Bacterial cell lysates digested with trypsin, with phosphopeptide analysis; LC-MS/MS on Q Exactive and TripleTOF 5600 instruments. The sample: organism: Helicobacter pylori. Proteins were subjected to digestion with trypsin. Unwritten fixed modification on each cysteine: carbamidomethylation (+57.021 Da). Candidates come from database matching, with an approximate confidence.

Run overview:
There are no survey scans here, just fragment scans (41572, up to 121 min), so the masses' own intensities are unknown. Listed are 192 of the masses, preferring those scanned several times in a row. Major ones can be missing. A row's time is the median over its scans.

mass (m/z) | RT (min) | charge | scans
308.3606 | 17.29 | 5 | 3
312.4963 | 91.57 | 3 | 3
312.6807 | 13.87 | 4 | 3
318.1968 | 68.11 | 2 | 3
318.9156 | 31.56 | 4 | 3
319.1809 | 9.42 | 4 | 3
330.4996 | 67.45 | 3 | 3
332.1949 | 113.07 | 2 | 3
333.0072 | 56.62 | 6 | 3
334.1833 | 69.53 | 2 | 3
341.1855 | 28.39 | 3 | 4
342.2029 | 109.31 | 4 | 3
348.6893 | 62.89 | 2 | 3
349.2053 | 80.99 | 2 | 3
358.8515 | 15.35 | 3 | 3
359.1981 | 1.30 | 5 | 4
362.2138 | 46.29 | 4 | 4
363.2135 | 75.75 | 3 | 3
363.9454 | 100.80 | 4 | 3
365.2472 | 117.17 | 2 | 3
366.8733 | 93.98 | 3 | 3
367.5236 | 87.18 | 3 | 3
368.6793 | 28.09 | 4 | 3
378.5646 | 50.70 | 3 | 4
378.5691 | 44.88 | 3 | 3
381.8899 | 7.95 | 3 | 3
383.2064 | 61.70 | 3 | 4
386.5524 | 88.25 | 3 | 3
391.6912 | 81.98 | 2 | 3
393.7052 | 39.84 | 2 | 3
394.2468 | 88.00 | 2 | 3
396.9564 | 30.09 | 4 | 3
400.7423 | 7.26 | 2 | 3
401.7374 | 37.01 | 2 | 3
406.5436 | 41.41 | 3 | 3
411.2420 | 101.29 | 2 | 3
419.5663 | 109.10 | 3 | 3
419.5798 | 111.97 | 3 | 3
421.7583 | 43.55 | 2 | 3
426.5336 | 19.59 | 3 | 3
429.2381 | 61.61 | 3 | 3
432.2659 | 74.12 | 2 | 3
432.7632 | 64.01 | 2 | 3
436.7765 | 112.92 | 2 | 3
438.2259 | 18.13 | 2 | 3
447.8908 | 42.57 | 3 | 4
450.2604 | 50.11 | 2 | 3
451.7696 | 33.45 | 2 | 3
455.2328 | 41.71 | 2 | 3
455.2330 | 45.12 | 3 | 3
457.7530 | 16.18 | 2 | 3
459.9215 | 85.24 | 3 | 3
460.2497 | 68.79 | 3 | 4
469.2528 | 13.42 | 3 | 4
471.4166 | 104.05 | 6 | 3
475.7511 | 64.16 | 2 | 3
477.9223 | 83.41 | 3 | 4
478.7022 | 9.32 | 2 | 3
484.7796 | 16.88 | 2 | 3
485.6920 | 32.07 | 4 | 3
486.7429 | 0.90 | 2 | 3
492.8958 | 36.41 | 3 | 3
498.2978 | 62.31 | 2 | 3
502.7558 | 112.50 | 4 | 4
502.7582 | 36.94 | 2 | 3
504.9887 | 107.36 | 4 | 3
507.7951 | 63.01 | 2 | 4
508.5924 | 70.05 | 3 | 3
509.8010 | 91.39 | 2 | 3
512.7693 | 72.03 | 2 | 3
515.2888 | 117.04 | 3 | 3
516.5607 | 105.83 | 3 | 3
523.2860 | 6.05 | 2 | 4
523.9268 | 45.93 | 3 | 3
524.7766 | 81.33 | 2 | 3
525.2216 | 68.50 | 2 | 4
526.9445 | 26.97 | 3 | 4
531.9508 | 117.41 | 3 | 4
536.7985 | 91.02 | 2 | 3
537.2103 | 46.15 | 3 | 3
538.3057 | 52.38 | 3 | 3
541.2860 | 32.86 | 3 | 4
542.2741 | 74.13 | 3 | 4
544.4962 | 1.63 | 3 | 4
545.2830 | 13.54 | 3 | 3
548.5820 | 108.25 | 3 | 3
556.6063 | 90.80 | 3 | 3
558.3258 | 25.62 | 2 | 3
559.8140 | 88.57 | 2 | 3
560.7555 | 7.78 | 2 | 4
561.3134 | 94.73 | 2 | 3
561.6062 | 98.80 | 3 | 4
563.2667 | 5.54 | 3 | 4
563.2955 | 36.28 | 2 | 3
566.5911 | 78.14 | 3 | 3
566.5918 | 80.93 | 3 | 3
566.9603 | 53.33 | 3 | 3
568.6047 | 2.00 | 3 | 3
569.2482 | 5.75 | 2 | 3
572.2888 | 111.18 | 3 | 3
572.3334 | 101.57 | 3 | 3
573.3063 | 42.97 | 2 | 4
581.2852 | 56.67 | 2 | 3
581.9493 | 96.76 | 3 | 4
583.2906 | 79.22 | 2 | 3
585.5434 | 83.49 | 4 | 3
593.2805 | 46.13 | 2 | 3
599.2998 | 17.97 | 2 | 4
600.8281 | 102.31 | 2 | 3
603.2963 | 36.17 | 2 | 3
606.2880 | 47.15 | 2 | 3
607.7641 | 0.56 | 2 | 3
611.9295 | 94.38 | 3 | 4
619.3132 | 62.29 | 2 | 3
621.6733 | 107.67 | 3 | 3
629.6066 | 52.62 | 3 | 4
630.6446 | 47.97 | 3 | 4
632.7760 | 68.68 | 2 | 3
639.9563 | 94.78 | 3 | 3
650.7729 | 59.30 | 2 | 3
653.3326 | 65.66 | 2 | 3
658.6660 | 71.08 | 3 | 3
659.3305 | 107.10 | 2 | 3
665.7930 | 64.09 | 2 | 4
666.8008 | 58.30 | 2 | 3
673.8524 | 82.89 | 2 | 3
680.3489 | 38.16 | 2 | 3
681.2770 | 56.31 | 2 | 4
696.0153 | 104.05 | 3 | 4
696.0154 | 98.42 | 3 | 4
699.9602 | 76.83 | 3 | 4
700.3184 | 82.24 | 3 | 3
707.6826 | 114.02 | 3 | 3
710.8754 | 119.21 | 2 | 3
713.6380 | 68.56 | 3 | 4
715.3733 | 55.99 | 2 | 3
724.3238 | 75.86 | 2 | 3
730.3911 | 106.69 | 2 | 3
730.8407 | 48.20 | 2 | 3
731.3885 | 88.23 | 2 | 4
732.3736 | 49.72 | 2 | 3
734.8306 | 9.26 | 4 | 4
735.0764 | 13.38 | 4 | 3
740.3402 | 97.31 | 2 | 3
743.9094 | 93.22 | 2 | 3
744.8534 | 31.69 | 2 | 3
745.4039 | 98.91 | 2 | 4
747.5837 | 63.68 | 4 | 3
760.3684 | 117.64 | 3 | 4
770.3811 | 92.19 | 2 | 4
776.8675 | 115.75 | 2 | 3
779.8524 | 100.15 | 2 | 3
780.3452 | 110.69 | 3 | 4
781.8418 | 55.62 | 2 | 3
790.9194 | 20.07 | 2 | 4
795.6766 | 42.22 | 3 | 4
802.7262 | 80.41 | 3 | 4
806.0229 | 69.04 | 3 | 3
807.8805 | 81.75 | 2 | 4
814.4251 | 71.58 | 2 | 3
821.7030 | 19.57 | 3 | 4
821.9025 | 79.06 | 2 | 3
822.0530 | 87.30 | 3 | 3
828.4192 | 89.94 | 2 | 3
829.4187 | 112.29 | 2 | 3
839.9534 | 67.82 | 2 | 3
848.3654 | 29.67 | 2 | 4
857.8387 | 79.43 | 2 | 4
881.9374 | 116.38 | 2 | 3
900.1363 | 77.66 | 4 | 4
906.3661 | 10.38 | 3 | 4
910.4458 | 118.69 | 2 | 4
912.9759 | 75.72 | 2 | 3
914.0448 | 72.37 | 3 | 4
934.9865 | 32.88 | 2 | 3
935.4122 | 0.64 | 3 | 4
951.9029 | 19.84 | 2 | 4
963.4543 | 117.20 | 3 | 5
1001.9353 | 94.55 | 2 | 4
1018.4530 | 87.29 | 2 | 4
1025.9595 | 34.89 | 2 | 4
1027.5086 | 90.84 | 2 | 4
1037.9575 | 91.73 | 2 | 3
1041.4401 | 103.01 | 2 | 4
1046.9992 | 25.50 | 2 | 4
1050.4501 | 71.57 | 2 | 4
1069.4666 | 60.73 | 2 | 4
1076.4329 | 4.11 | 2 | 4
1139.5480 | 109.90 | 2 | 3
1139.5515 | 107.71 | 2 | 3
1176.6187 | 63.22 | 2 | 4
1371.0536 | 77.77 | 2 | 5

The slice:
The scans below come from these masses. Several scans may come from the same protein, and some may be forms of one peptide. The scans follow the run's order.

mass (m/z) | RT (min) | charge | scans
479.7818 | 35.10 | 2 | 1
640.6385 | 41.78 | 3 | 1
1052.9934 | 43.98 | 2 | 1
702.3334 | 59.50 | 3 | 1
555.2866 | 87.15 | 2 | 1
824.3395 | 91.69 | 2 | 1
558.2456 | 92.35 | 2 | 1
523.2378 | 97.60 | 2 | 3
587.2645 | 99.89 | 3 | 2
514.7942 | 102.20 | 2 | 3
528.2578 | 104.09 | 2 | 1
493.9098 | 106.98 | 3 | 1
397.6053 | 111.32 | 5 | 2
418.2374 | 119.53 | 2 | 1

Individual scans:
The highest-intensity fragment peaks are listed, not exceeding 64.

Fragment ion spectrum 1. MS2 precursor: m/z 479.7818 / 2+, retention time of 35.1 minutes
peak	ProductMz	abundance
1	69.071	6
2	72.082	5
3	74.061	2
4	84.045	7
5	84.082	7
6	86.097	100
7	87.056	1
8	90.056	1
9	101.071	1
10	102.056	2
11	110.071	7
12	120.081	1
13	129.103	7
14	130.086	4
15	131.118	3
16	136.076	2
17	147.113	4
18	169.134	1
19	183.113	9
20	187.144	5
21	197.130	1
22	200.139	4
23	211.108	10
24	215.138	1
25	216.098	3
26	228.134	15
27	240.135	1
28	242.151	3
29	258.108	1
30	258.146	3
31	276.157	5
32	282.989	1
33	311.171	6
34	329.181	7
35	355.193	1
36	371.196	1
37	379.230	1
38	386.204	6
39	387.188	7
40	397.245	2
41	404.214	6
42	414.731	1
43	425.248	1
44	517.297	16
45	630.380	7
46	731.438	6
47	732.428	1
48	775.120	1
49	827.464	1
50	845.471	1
Assignments: 147.11: y1 +K, 276.16: y2 +E, 404.21: y3 +Q, 517.30: y4 +L, 630.38: y5 +L, 731.44: y6 +T, 845.47: y7 +N, 228.13: b2 +IN, 329.18: b3 +T, 129.10: y1-H2O, 130.09: y1-NH3, 258.15: y2-H2O, 386.20: y3-H2O, 387.19: y3-NH3, 827.46: y7-H2O, 414.73: y7-NH3^2, 211.11: b2-NH3, 311.17: b3-H2O, 200.14: a2, 187.14: int. TL-CO, 197.13: int. TL-H2O, 215.14: int. TL, 216.10: int. NT, 242.15: int. LQ, 258.11: int. QE, 74.06: imm(T), 84.05: imm(E-H2O), 84.08: imm(K-NH3), 86.10: imm(L/I), 87.06: imm(N), 101.07: imm(Q), 102.06: imm(E)
Best candidate: INTLLQEK
Estimated confidence: almost certain
Other contenders: none close
From: tRNA (N(6)-L-threonylcarbamoyladenosine(37)-C(2))-methylthiotransferase MtaB (B0X56_04850, A0ABD6QWW9)

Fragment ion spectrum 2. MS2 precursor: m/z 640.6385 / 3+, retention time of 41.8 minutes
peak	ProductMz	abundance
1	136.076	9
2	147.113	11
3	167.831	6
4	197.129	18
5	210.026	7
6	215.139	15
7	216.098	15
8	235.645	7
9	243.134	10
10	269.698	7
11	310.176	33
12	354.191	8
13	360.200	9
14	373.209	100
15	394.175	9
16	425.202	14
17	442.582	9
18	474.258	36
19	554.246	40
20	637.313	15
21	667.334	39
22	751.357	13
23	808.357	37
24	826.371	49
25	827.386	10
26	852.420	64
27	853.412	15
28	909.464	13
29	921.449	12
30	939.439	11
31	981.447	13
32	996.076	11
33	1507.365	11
Assignments: 147.11: y1 +K, 373.21: y3 +PE, 474.26: y4 +T, 637.31: y5 +Y, 751.36: y6 +N, 852.42: y7 +T, 981.45: y8 +E, 216.10: b2 +SQ, 826.37: b8, 939.44: b9 +I, 808.36: b8-H2O, 921.45: b9-H2O, 197.13: int. TI-H2O, 215.14: int. TI, 243.13: int. IE, 136.08: imm(Y)
Best candidate: SQTIHDGSIETNYTPEK
Estimated confidence: almost certain
Other contenders: none close
From: Malate:quinone oxidoreductase (mqo, O24913)

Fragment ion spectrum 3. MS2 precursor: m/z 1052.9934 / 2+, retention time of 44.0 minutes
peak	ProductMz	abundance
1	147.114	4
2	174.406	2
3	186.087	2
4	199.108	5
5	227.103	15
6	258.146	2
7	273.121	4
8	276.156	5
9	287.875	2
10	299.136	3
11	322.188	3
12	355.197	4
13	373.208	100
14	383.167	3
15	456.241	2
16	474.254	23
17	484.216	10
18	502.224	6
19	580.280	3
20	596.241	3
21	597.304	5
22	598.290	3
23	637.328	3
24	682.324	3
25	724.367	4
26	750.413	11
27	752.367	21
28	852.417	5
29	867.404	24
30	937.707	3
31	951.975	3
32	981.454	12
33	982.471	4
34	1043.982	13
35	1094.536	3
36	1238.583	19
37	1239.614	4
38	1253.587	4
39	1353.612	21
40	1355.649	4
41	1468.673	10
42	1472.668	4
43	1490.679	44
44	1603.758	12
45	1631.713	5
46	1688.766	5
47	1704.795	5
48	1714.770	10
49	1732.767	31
Against scan 2, this peptide measures about 185.08 Da heavier. Shared peaks include that scan's y1, y3, y4, y5, y7 and y8.
Assignments: 147.11: y1 +K, 276.16: y2 +E, 373.21: y3 +P, 474.25: y4 +T, 637.33: y5 +Y, 852.42: y7 +TN, 981.45: y8 +E, 1094.54: y9 +I, 1238.58: y11 +GS, 1353.61: y12 +D, 1490.68: y13 +H, 1603.76: y14 +I, 1704.80: y15 +T, 186.09: b2 +AN, 273.12: b3 +S, 502.22: b5 +QT, 752.37: b7 +IH, 867.40: b8 +D, 1253.59: b12, 1468.67: b14 +TN, 1631.71: b15 +Y, 1732.77: b16 +T, 258.15: y2-H2O, 355.20: y3-H2O, 456.24: y4-H2O, 1472.67: y13-H2O, 383.17: b4-H2O, 484.22: b5-H2O, 597.30: b6-H2O, 598.29: b6-NH3, 1714.77: b16-H2O, 1043.98: precursor-H2O^2, 199.11: int. TP, 227.10: int. PE
Best candidate: ANSQTIHDGSIETNYTPEK
Estimated confidence: almost certain
Other contenders: none close
From: Malate:quinone oxidoreductase (mqo, O24913)

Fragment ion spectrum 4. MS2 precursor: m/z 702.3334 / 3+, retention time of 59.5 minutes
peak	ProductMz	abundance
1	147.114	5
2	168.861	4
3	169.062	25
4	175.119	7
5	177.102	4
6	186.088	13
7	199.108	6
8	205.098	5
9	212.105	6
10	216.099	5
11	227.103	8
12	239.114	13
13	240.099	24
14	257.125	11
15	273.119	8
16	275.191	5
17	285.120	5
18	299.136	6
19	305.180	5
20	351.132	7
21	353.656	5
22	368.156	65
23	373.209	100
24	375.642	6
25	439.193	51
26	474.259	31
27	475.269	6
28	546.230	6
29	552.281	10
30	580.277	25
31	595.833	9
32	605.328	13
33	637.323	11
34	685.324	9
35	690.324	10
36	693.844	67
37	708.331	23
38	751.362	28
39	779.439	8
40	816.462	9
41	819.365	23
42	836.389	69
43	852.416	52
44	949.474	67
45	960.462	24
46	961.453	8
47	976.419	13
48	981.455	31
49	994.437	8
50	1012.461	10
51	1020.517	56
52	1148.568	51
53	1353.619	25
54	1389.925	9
Same neutral mass as scan 3, at another charge, but 16 min later. The peaks in common include scan 3's b3, y1, y3, y4, y5, y7, y8 and y12.
Assignments: 147.11: y1 +K, 373.21: y3 +PE, 474.26: y4 +T, 637.32: y5 +Y, 751.36: y6 +N, 852.42: y7 +T, 981.46: y8 +E, 1353.62: y12, 960.46: y17^2, 186.09: b2 +AN, 273.12: b3 +S, 169.06: b2-NH3, 994.44: b10-NH3
Best candidate: ANSQTIHDGSIETNYTPEK
Estimated confidence: almost certain
Other contenders: none close
From: Malate:quinone oxidoreductase (mqo, O24913)
Another precursor seems to contribute: QQQALQQEFER [z=2] - 175.12: y1, 257.13: b2, 580.28: y4, 708.33: y5, 836.39: y6, 949.47: y7, 1020.52: y8, 1148.57: y9

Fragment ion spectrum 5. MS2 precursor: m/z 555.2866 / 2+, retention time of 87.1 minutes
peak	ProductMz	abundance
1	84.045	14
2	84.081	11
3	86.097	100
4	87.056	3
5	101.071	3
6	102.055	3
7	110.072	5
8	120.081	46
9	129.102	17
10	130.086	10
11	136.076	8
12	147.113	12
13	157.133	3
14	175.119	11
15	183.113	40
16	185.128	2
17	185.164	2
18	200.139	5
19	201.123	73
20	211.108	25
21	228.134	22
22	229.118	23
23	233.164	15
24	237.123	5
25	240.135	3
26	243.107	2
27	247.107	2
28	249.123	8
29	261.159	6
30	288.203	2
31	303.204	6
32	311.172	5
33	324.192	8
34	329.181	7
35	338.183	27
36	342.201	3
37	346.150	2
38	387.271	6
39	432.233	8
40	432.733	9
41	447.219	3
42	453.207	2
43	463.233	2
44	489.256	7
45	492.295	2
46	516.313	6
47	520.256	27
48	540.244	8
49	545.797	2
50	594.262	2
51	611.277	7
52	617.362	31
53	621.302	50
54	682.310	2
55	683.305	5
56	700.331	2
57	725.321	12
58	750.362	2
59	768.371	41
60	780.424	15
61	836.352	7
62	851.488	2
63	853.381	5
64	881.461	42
Assignments: 147.11: y1 +K, 303.20: y3 +GV, 463.23: y4 +C, 520.26: y5 +G, 621.30: y6 +T, 768.37: y7 +F, 881.46: y8 +L, 229.12: b2 +EV, 342.20: b3 +L, 129.10: y1-H2O, 130.09: y1-NH3, 750.36: y7-H2O, 211.11: b2-H2O, 324.19: b3-H2O, 102.06: a1, 201.12: a2, 233.16: int. LF-CO, 249.12: int. FT, 261.16: int. LF, 84.05: imm(E-H2O), 84.08: imm(K-NH3), 86.10: imm(L/I), 120.08: imm(F)
Best candidate: EVLFTGCGVK
Estimated confidence: almost certain
Other contenders: none close
From: tRNA (N(6)-L-threonylcarbamoyladenosine(37)-C(2))-methylthiotransferase MtaB (B0X56_04850, A0ABD6QWW9) (or a close relative)
Another precursor seems to contribute: LNTYTEVLR [z=2] - 175.12: y1, 228.13: b2, 288.20: y2, 329.18: b3, 387.27: y3, 516.31: y4, 617.36: y5, 780.42: y6

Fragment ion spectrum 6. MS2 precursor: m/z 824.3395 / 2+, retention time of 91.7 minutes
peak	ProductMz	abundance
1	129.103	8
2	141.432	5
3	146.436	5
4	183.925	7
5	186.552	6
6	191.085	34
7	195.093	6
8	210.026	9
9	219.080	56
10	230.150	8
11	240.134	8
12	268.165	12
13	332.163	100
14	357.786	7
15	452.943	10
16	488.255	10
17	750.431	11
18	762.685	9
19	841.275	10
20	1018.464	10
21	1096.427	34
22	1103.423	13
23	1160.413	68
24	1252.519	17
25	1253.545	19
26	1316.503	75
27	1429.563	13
Assignments: 1103.42: y8, 1160.41: y9 +G, 1316.50: y11 +GV, 219.08: b2 +M[Oxidation]A, 332.16: b3 +I, 488.26: b5 +GV, 129.10: y1-H2O, 230.15: y2-CH4SO, 1096.43: y9-CH4SO, 1252.52: y11-CH4SO, 268.17: b3-CH4SO, 191.09: a2
Best candidate: M[Oxidation]AIGVGDEECEFM[Oxidation]K
Estimated confidence: highly likely
Other contenders: none close
From: Malate:quinone oxidoreductase (mqo, O24913)

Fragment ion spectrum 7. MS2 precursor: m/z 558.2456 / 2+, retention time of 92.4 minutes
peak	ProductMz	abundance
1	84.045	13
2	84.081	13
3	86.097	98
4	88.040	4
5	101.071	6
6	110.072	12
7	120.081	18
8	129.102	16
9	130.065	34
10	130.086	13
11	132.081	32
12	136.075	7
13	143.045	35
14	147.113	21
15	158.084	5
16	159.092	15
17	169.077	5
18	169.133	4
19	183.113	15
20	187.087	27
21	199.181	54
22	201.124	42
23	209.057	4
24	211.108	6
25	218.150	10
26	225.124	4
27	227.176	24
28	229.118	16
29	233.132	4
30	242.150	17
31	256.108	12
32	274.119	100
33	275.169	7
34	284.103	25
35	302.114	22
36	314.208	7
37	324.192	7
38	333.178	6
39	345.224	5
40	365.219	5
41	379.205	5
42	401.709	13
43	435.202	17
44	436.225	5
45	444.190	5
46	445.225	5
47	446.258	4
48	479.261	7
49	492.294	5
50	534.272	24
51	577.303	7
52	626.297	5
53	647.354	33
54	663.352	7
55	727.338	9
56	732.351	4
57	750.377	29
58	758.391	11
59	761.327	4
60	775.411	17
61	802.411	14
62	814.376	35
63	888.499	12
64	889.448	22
Assignments: 147.11: y1 +K, 218.15: y2 +A, 365.22: y3 +F, 479.26: y4 +N, 626.30: y5 +M[Oxidation], 727.34: y6 +T, 814.38: y7 +S, 302.11: b2 +DW, 129.10: y1-H2O, 130.09: y1-NH3, 201.12: y2-NH3, 750.38: y7-CH4SO, 284.10: b2-H2O, 88.04: a1, 274.12: a2, 84.08: imm(K-NH3), 120.08: imm(F), 159.09: imm(W)
Best candidate: DWSTM[Oxidation]NFAK
Estimated confidence: almost certain
Other contenders: none close
From: Malate:quinone oxidoreductase (mqo, O24913)
Another precursor seems to contribute: ILSPQMIGEK [z=2] - 227.18: b2, 314.21: b3, 333.18: y3, 446.26: y4, 577.30: y5, 802.41: y7, 889.45: y8

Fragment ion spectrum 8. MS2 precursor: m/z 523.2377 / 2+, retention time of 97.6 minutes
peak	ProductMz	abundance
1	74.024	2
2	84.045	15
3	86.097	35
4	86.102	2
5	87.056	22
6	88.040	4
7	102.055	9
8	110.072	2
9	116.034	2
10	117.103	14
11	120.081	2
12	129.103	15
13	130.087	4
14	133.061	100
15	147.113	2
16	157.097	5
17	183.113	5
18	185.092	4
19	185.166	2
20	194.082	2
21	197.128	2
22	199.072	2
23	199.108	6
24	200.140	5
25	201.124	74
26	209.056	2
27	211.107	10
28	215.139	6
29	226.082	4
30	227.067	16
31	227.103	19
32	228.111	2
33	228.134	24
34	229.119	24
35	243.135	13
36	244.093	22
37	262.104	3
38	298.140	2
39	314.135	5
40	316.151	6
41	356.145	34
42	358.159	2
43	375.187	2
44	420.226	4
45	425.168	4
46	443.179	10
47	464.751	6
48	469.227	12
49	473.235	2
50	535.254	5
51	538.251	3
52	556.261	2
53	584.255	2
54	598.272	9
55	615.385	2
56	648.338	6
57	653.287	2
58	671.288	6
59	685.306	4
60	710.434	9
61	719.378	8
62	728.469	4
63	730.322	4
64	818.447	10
Assignments: 133.06: y1 +N, 262.10: y2 +E, 375.19: y3 +L, 730.32: y6 +PEE, 229.12: b2 +DL, 316.15: b3 +S, 671.29: b6 +PEE, 116.03: y1-NH3, 244.09: y2-H2O, 358.16: y3-NH3, 211.11: b2-H2O, 298.14: b3-H2O, 88.04: a1, 201.12: a2, 157.10: int. SP-CO, 185.09: int. SP, 199.11: int. PE-CO, 215.14: int. EL-CO, 227.10: int. PE, 243.14: int. EL, 314.14: int. SPE, 356.15: int. PEE, 443.18: int. SPEE, 469.23: int. PEEL, 598.27: int. PEELE, 84.05: imm(E-H2O), 86.10: imm(L/I), 87.06: imm(N), 102.06: imm(E)
Best candidate: DLSPEELEN
Estimated confidence: almost certain
Other contenders: none close
From: Malate:quinone oxidoreductase (mqo, O24913)
Another precursor seems to contribute: VQVALDCLK [z=2] - 147.11: y1, 228.13: b2, 420.23: y3, 535.25: y4, 648.34: y5, 719.38: y6, 818.45: y7

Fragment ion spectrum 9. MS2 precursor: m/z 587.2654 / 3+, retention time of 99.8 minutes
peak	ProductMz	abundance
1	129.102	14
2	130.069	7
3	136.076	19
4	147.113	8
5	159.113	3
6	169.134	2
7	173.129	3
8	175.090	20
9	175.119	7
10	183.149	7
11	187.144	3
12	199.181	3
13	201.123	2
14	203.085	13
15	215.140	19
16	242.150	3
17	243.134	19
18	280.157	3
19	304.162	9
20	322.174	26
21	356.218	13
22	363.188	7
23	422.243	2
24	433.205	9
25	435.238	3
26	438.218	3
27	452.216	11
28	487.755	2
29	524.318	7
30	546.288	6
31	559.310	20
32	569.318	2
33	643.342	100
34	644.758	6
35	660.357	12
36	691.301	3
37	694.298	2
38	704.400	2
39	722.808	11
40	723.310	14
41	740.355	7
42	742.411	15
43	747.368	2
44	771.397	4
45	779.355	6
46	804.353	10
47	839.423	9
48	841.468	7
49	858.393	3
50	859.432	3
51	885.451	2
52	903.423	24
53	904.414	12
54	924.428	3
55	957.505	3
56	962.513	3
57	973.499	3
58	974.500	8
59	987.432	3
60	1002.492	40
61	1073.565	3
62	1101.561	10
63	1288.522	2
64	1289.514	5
Assignments: 147.11: y1 +K, 422.24: y3 +M[Oxidation]K, 569.32: y4 +F, 858.39: y6 +CE, 987.43: y7 +E, 1288.52: y10 +GDE, 644.76: y10^2, 694.30: y11^2 +V, 722.81: y12^2 +G, 779.36: y13^2 +I, 203.09: b2 +MA, 129.10: y1-H2O, 175.09: a2, 723.31: y12^2 13C
Best candidate: MAIGVGDEECEFM[Oxidation]KK
Estimated confidence: highly likely
Other contenders: none close
From: Malate:quinone oxidoreductase (mqo, O24913)

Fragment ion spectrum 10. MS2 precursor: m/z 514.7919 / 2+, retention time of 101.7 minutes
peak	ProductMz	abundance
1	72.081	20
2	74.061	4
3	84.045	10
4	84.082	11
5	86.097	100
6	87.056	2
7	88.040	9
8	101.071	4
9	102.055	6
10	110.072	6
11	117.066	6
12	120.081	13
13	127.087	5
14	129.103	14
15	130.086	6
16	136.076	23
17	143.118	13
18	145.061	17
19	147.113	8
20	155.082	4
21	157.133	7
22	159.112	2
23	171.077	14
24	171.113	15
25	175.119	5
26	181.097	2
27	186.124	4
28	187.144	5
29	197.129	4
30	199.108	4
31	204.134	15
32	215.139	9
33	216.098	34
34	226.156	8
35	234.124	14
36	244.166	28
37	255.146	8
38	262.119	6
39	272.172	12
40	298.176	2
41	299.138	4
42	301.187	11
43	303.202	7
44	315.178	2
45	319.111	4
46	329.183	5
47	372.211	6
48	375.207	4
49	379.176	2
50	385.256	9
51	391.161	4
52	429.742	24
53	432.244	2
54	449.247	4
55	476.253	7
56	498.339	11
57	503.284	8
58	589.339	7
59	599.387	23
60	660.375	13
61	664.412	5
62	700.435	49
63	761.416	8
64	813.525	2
Assignments: 147.11: y1 +K, 244.17: y2 +P, 375.21: y3 +M, 476.25: y4 +T, 589.34: y5 +L, 660.38: y6 +A, 429.74: y8^2 +PT, 171.11: b2 +IG, 129.10: y1-H2O, 130.09: y1-NH3, 226.16: y2-H2O, 372.21: y7-H2O^2, 449.25: y9-H2O^2, 143.12: a2, 74.06: imm(T), 84.08: imm(K-NH3), 86.10: imm(L/I)
Best candidate: IGPTALTMPK
Estimated confidence: almost certain
Other contenders: none close
From: Malate:quinone oxidoreductase (mqo, O24913)

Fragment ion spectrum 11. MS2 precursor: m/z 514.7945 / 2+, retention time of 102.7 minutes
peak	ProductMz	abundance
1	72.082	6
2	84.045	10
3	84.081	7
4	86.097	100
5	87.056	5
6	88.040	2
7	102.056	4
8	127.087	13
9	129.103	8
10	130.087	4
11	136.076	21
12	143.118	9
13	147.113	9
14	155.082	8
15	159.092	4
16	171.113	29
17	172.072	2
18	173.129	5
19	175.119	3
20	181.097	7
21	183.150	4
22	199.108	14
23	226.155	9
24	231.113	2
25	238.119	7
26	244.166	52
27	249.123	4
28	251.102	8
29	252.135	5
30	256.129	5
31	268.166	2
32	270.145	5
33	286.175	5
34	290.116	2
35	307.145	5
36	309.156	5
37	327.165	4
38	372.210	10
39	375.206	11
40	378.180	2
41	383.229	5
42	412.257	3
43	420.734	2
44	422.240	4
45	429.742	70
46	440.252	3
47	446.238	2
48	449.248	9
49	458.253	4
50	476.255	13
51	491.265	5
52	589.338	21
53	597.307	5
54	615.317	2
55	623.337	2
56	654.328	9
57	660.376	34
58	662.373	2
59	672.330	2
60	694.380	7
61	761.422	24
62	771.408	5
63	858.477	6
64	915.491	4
The same precursor as scan 10. Shared peaks include scan 10's b2, y1, y2, y3, y4, y5, y6 and y8^2.
Assignments: 147.11: y1 +K, 244.17: y2 +P, 375.21: y3 +M, 476.26: y4 +T, 589.34: y5 +L, 660.38: y6 +A, 761.42: y7 +T, 858.48: y8 +P, 429.74: y8^2, 915.49: y9 +G, 458.25: y9^2, 171.11: b2 +IG, 268.17: b3 +P, 440.25: b5 +TA, 129.10: y1-H2O, 130.09: y1-NH3, 226.16: y2-H2O, 372.21: y7-H2O^2, 420.73: y8-H2O^2, 449.25: y9-H2O^2, 422.24: b5-H2O, 143.12: a2, 412.26: a5, 127.09: int. GP-CO, 155.08: int. GP, 181.10: int. PT-H2O, 199.11: int. PT, 238.12: int. GPT-H2O, 252.14: int. PTA-H2O, 256.13: int. GPT, 270.15: int. PTA, 286.18: int. TAL, 327.17: int. GPTA, 383.23: int. PTAL, 615.32: int. PTALTM, 84.08: imm(K-NH3), 86.10: imm(L/I)
Best candidate: IGPTALTMPK
Estimated confidence: almost certain
Other contenders: none close
From: Malate:quinone oxidoreductase (mqo, O24913)

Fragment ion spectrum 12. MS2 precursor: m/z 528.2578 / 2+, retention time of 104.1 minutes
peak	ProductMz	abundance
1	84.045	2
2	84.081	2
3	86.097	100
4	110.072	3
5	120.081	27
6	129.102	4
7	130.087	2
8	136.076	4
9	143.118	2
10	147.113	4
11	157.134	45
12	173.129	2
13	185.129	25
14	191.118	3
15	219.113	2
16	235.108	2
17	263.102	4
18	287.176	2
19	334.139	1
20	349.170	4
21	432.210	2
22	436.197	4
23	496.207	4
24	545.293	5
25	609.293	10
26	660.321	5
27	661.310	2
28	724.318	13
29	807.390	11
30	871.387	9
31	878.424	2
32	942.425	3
Assignments: 147.11: y1 +K, 349.17: y3 +SD, 496.21: y4 +M[Oxidation], 609.29: y5 +L, 724.32: y6 +D, 871.39: y7 +F, 436.20: y7^2, 942.43: y8 +A, 185.13: b2 +IA, 129.10: y1-H2O, 130.09: y1-NH3, 432.21: y4-CH4SO, 545.29: y5-CH4SO, 660.32: y6-CH4SO, 807.39: y7-CH4SO, 878.42: y8-CH4SO, 157.13: a2, 191.12: int. AF-CO, 219.11: int. AF, 235.11: int. FD-CO, 263.10: int. FD, 334.14: int. AFD, 84.08: imm(K-NH3), 86.10: imm(L/I), 120.08: imm(F)
Best candidate: IAFDLM[Oxidation]SDK
Estimated confidence: almost certain
Other contenders: none close
From: Malate:quinone oxidoreductase (mqo, O24913)

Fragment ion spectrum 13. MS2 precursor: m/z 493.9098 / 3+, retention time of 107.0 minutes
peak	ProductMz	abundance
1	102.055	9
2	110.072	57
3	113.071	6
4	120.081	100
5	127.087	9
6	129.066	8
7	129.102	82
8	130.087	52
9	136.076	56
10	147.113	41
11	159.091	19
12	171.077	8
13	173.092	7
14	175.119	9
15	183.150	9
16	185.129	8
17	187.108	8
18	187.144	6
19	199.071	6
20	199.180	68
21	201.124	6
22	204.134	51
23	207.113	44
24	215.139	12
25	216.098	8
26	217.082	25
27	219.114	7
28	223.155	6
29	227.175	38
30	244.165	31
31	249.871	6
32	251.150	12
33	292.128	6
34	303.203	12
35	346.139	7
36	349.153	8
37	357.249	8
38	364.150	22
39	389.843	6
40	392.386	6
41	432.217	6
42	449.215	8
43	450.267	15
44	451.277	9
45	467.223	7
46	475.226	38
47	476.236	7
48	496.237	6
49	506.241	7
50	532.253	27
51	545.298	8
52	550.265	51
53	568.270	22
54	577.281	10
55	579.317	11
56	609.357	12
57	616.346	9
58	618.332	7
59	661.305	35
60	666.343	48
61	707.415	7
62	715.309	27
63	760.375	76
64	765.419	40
Assignments: 147.11: y1 +K, 204.13: y2 +G, 303.20: y3 +V, 450.27: y4 +F, 579.32: y5 +E, 666.34: y6 +S, 765.42: y7 +V, 251.15: b2 +HL, 467.22: b4 +DT, 568.27: b5 +T, 715.31: b6 +M[Oxidation], 129.10: y1-H2O, 130.09: y1-NH3, 187.11: y2-NH3, 449.22: b4-H2O, 550.27: b5-H2O, 349.15: b6-H2O^2, 223.16: a2, 199.07: int. DT-H2O, 217.08: int. DT, 346.14: int. SEF-H2O, 364.15: int. SEF, 102.06: imm(E), 110.07: imm(H), 120.08: imm(F)
Best candidate: HLDTTM[Oxidation]VSEFVGK
Estimated confidence: almost certain
Other contenders: none close
From: tRNA (N(6)-L-threonylcarbamoyladenosine(37)-C(2))-methylthiotransferase MtaB (B0X56_04850, A0ABD6QWW9) (or a close relative)

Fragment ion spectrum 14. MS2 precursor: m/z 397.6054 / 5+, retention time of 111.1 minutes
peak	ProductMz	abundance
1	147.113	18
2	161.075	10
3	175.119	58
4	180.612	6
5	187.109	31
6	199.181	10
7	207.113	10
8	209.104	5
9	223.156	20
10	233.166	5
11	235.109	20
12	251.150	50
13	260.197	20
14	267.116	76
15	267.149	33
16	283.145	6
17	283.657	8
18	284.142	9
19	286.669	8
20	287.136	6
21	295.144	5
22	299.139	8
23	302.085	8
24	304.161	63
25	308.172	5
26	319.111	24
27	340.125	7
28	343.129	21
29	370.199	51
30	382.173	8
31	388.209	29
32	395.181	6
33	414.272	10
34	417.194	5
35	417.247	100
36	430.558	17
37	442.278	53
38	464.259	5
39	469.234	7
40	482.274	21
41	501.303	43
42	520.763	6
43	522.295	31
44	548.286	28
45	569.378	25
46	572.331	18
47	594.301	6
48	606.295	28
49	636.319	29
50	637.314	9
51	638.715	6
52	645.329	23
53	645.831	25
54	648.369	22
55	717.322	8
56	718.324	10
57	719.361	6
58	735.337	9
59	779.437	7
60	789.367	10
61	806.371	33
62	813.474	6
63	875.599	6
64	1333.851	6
Assignments: 175.12: y1 +R, 304.16: y2 +E, 417.25: y3 +L, 548.29: y4 +M, 251.15: b2 +HL, 388.21: b3 +H, 572.33: b5 +IA, 286.67: b5^2, 813.47: b7 +LQ, 645.33: b11^2, 430.56: b11^3, 287.14: y2-NH3, 370.20: b3-H2O, 636.32: b11-H2O^2, 223.16: a2, 340.13: int. SHD, 645.83: b11^2 13C
Best candidate: HLHIALQHSHDFMLER
Estimated confidence: almost certain
Other contenders: none close
From: tRNA (N(6)-L-threonylcarbamoyladenosine(37)-C(2))-methylthiotransferase MtaB (B0X56_04850, A0ABD6QWW9)

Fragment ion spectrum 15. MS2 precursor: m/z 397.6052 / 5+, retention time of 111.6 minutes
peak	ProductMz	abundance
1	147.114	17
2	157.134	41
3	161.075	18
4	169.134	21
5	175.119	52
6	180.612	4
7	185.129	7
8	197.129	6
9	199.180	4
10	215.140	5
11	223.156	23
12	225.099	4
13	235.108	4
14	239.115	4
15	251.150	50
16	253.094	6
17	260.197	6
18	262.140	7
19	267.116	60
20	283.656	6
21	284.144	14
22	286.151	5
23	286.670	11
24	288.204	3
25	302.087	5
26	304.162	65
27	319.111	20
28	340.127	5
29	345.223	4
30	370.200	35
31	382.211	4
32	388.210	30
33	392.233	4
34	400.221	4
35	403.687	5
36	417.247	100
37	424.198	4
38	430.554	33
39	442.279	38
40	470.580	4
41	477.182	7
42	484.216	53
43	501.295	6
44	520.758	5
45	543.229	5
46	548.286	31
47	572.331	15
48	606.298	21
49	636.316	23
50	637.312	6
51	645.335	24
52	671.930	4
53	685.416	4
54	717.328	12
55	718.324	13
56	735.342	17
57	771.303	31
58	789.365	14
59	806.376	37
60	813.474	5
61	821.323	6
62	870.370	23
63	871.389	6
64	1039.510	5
Same precursor as scan 14. The peaks in common include scan 14's b5^2, b7, b11^2, b11^3, y1, y2, y3 and y4.
Assignments: 175.12: y1 +R, 304.16: y2 +E, 417.25: y3 +L, 548.29: y4 +M, 251.15: b2 +HL, 388.21: b3 +H, 501.30: b4 +I, 572.33: b5 +A, 286.67: b5^2, 685.42: b6 +L, 813.47: b7 +Q, 645.34: b11^2, 430.55: b11^3, 286.15: y2-H2O, 400.22: y3-NH3, 370.20: b3-H2O, 223.16: a2, 157.13: int. IA-CO, 185.13: int. IA, 225.10: int. HS, 253.09: int. HD, 340.13: int. SHD, 477.18: int. HSHD
Best candidate: HLHIALQHSHDFMLER
Estimated confidence: almost certain
Other contenders: none close
From: tRNA (N(6)-L-threonylcarbamoyladenosine(37)-C(2))-methylthiotransferase MtaB (B0X56_04850, A0ABD6QWW9)

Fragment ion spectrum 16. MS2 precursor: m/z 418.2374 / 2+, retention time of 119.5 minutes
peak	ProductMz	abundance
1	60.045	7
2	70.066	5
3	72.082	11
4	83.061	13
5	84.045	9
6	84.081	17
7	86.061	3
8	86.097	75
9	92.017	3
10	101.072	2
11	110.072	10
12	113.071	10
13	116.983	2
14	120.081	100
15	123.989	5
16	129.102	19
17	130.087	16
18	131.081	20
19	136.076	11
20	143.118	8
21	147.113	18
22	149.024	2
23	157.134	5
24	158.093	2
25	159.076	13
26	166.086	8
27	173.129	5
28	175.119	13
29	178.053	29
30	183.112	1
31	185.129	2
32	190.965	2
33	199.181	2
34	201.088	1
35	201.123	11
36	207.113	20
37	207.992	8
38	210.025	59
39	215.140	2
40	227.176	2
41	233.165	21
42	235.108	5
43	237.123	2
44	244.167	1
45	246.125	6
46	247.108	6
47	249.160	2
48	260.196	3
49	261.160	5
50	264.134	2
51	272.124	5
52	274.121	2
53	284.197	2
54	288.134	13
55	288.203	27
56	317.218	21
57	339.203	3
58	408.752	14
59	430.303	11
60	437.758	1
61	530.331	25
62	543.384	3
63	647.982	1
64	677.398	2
Assignments: none made
Best candidate: not identified

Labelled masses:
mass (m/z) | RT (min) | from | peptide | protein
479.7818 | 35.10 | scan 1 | INTLLQEK | tRNA (N(6)-L-threonylcarbamoyladenosine(37)-C(2))-methylthiotransferase MtaB (A0ABD6QWW9)
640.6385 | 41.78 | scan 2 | SQTIHDGSIETNYTPEK | mqo
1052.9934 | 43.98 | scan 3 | ANSQTIHDGSIETNYTPEK | mqo
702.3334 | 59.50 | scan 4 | ANSQTIHDGSIETNYTPEK | mqo
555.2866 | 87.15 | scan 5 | EVLFTGCGVK | tRNA (N(6)-L-threonylcarbamoyladenosine(37)-C(2))-methylthiotransferase MtaB (A0ABD6QWW9) (or a close relative)
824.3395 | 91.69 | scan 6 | M[Oxidation]AIGVGDEECEFM[Oxidation]K | mqo
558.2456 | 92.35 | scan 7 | DWSTM[Oxidation]NFAK | mqo
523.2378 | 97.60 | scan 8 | DLSPEELEN | mqo
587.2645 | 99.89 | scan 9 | MAIGVGDEECEFM[Oxidation]KK | mqo
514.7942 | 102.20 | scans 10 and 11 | IGPTALTMPK | mqo
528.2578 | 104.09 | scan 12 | IAFDLM[Oxidation]SDK | mqo
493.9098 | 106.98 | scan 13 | HLDTTM[Oxidation]VSEFVGK | tRNA (N(6)-L-threonylcarbamoyladenosine(37)-C(2))-methylthiotransferase MtaB (A0ABD6QWW9) (or a close relative)
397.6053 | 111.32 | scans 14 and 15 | HLHIALQHSHDFMLER | tRNA (N(6)-L-threonylcarbamoyladenosine(37)-C(2))-methylthiotransferase MtaB (A0ABD6QWW9)
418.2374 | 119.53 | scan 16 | unknown | -

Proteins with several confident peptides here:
- Scans 1, 5, 13, 14 and 15: 4 peptides of tRNA (N(6)-L-threonylcarbamoyladenosine(37)-C(2))-methylthiotransferase MtaB (B0X56_04850, A0ABD6QWW9). These scans cover residues 68-77, 101-108, 121-133 and 243-258 of its 418 residues. 2 of the peptides could also come from a close relative.
- Scans 2, 3, 4, 6, 7, 8, 9, 10, 11 and 12: 8 peptides of Malate:quinone oxidoreductase (mqo, O24913). These scans cover residues 50-68, 99-113, 161-169, 286-295, 322-330 and 442-450 of its 450 residues.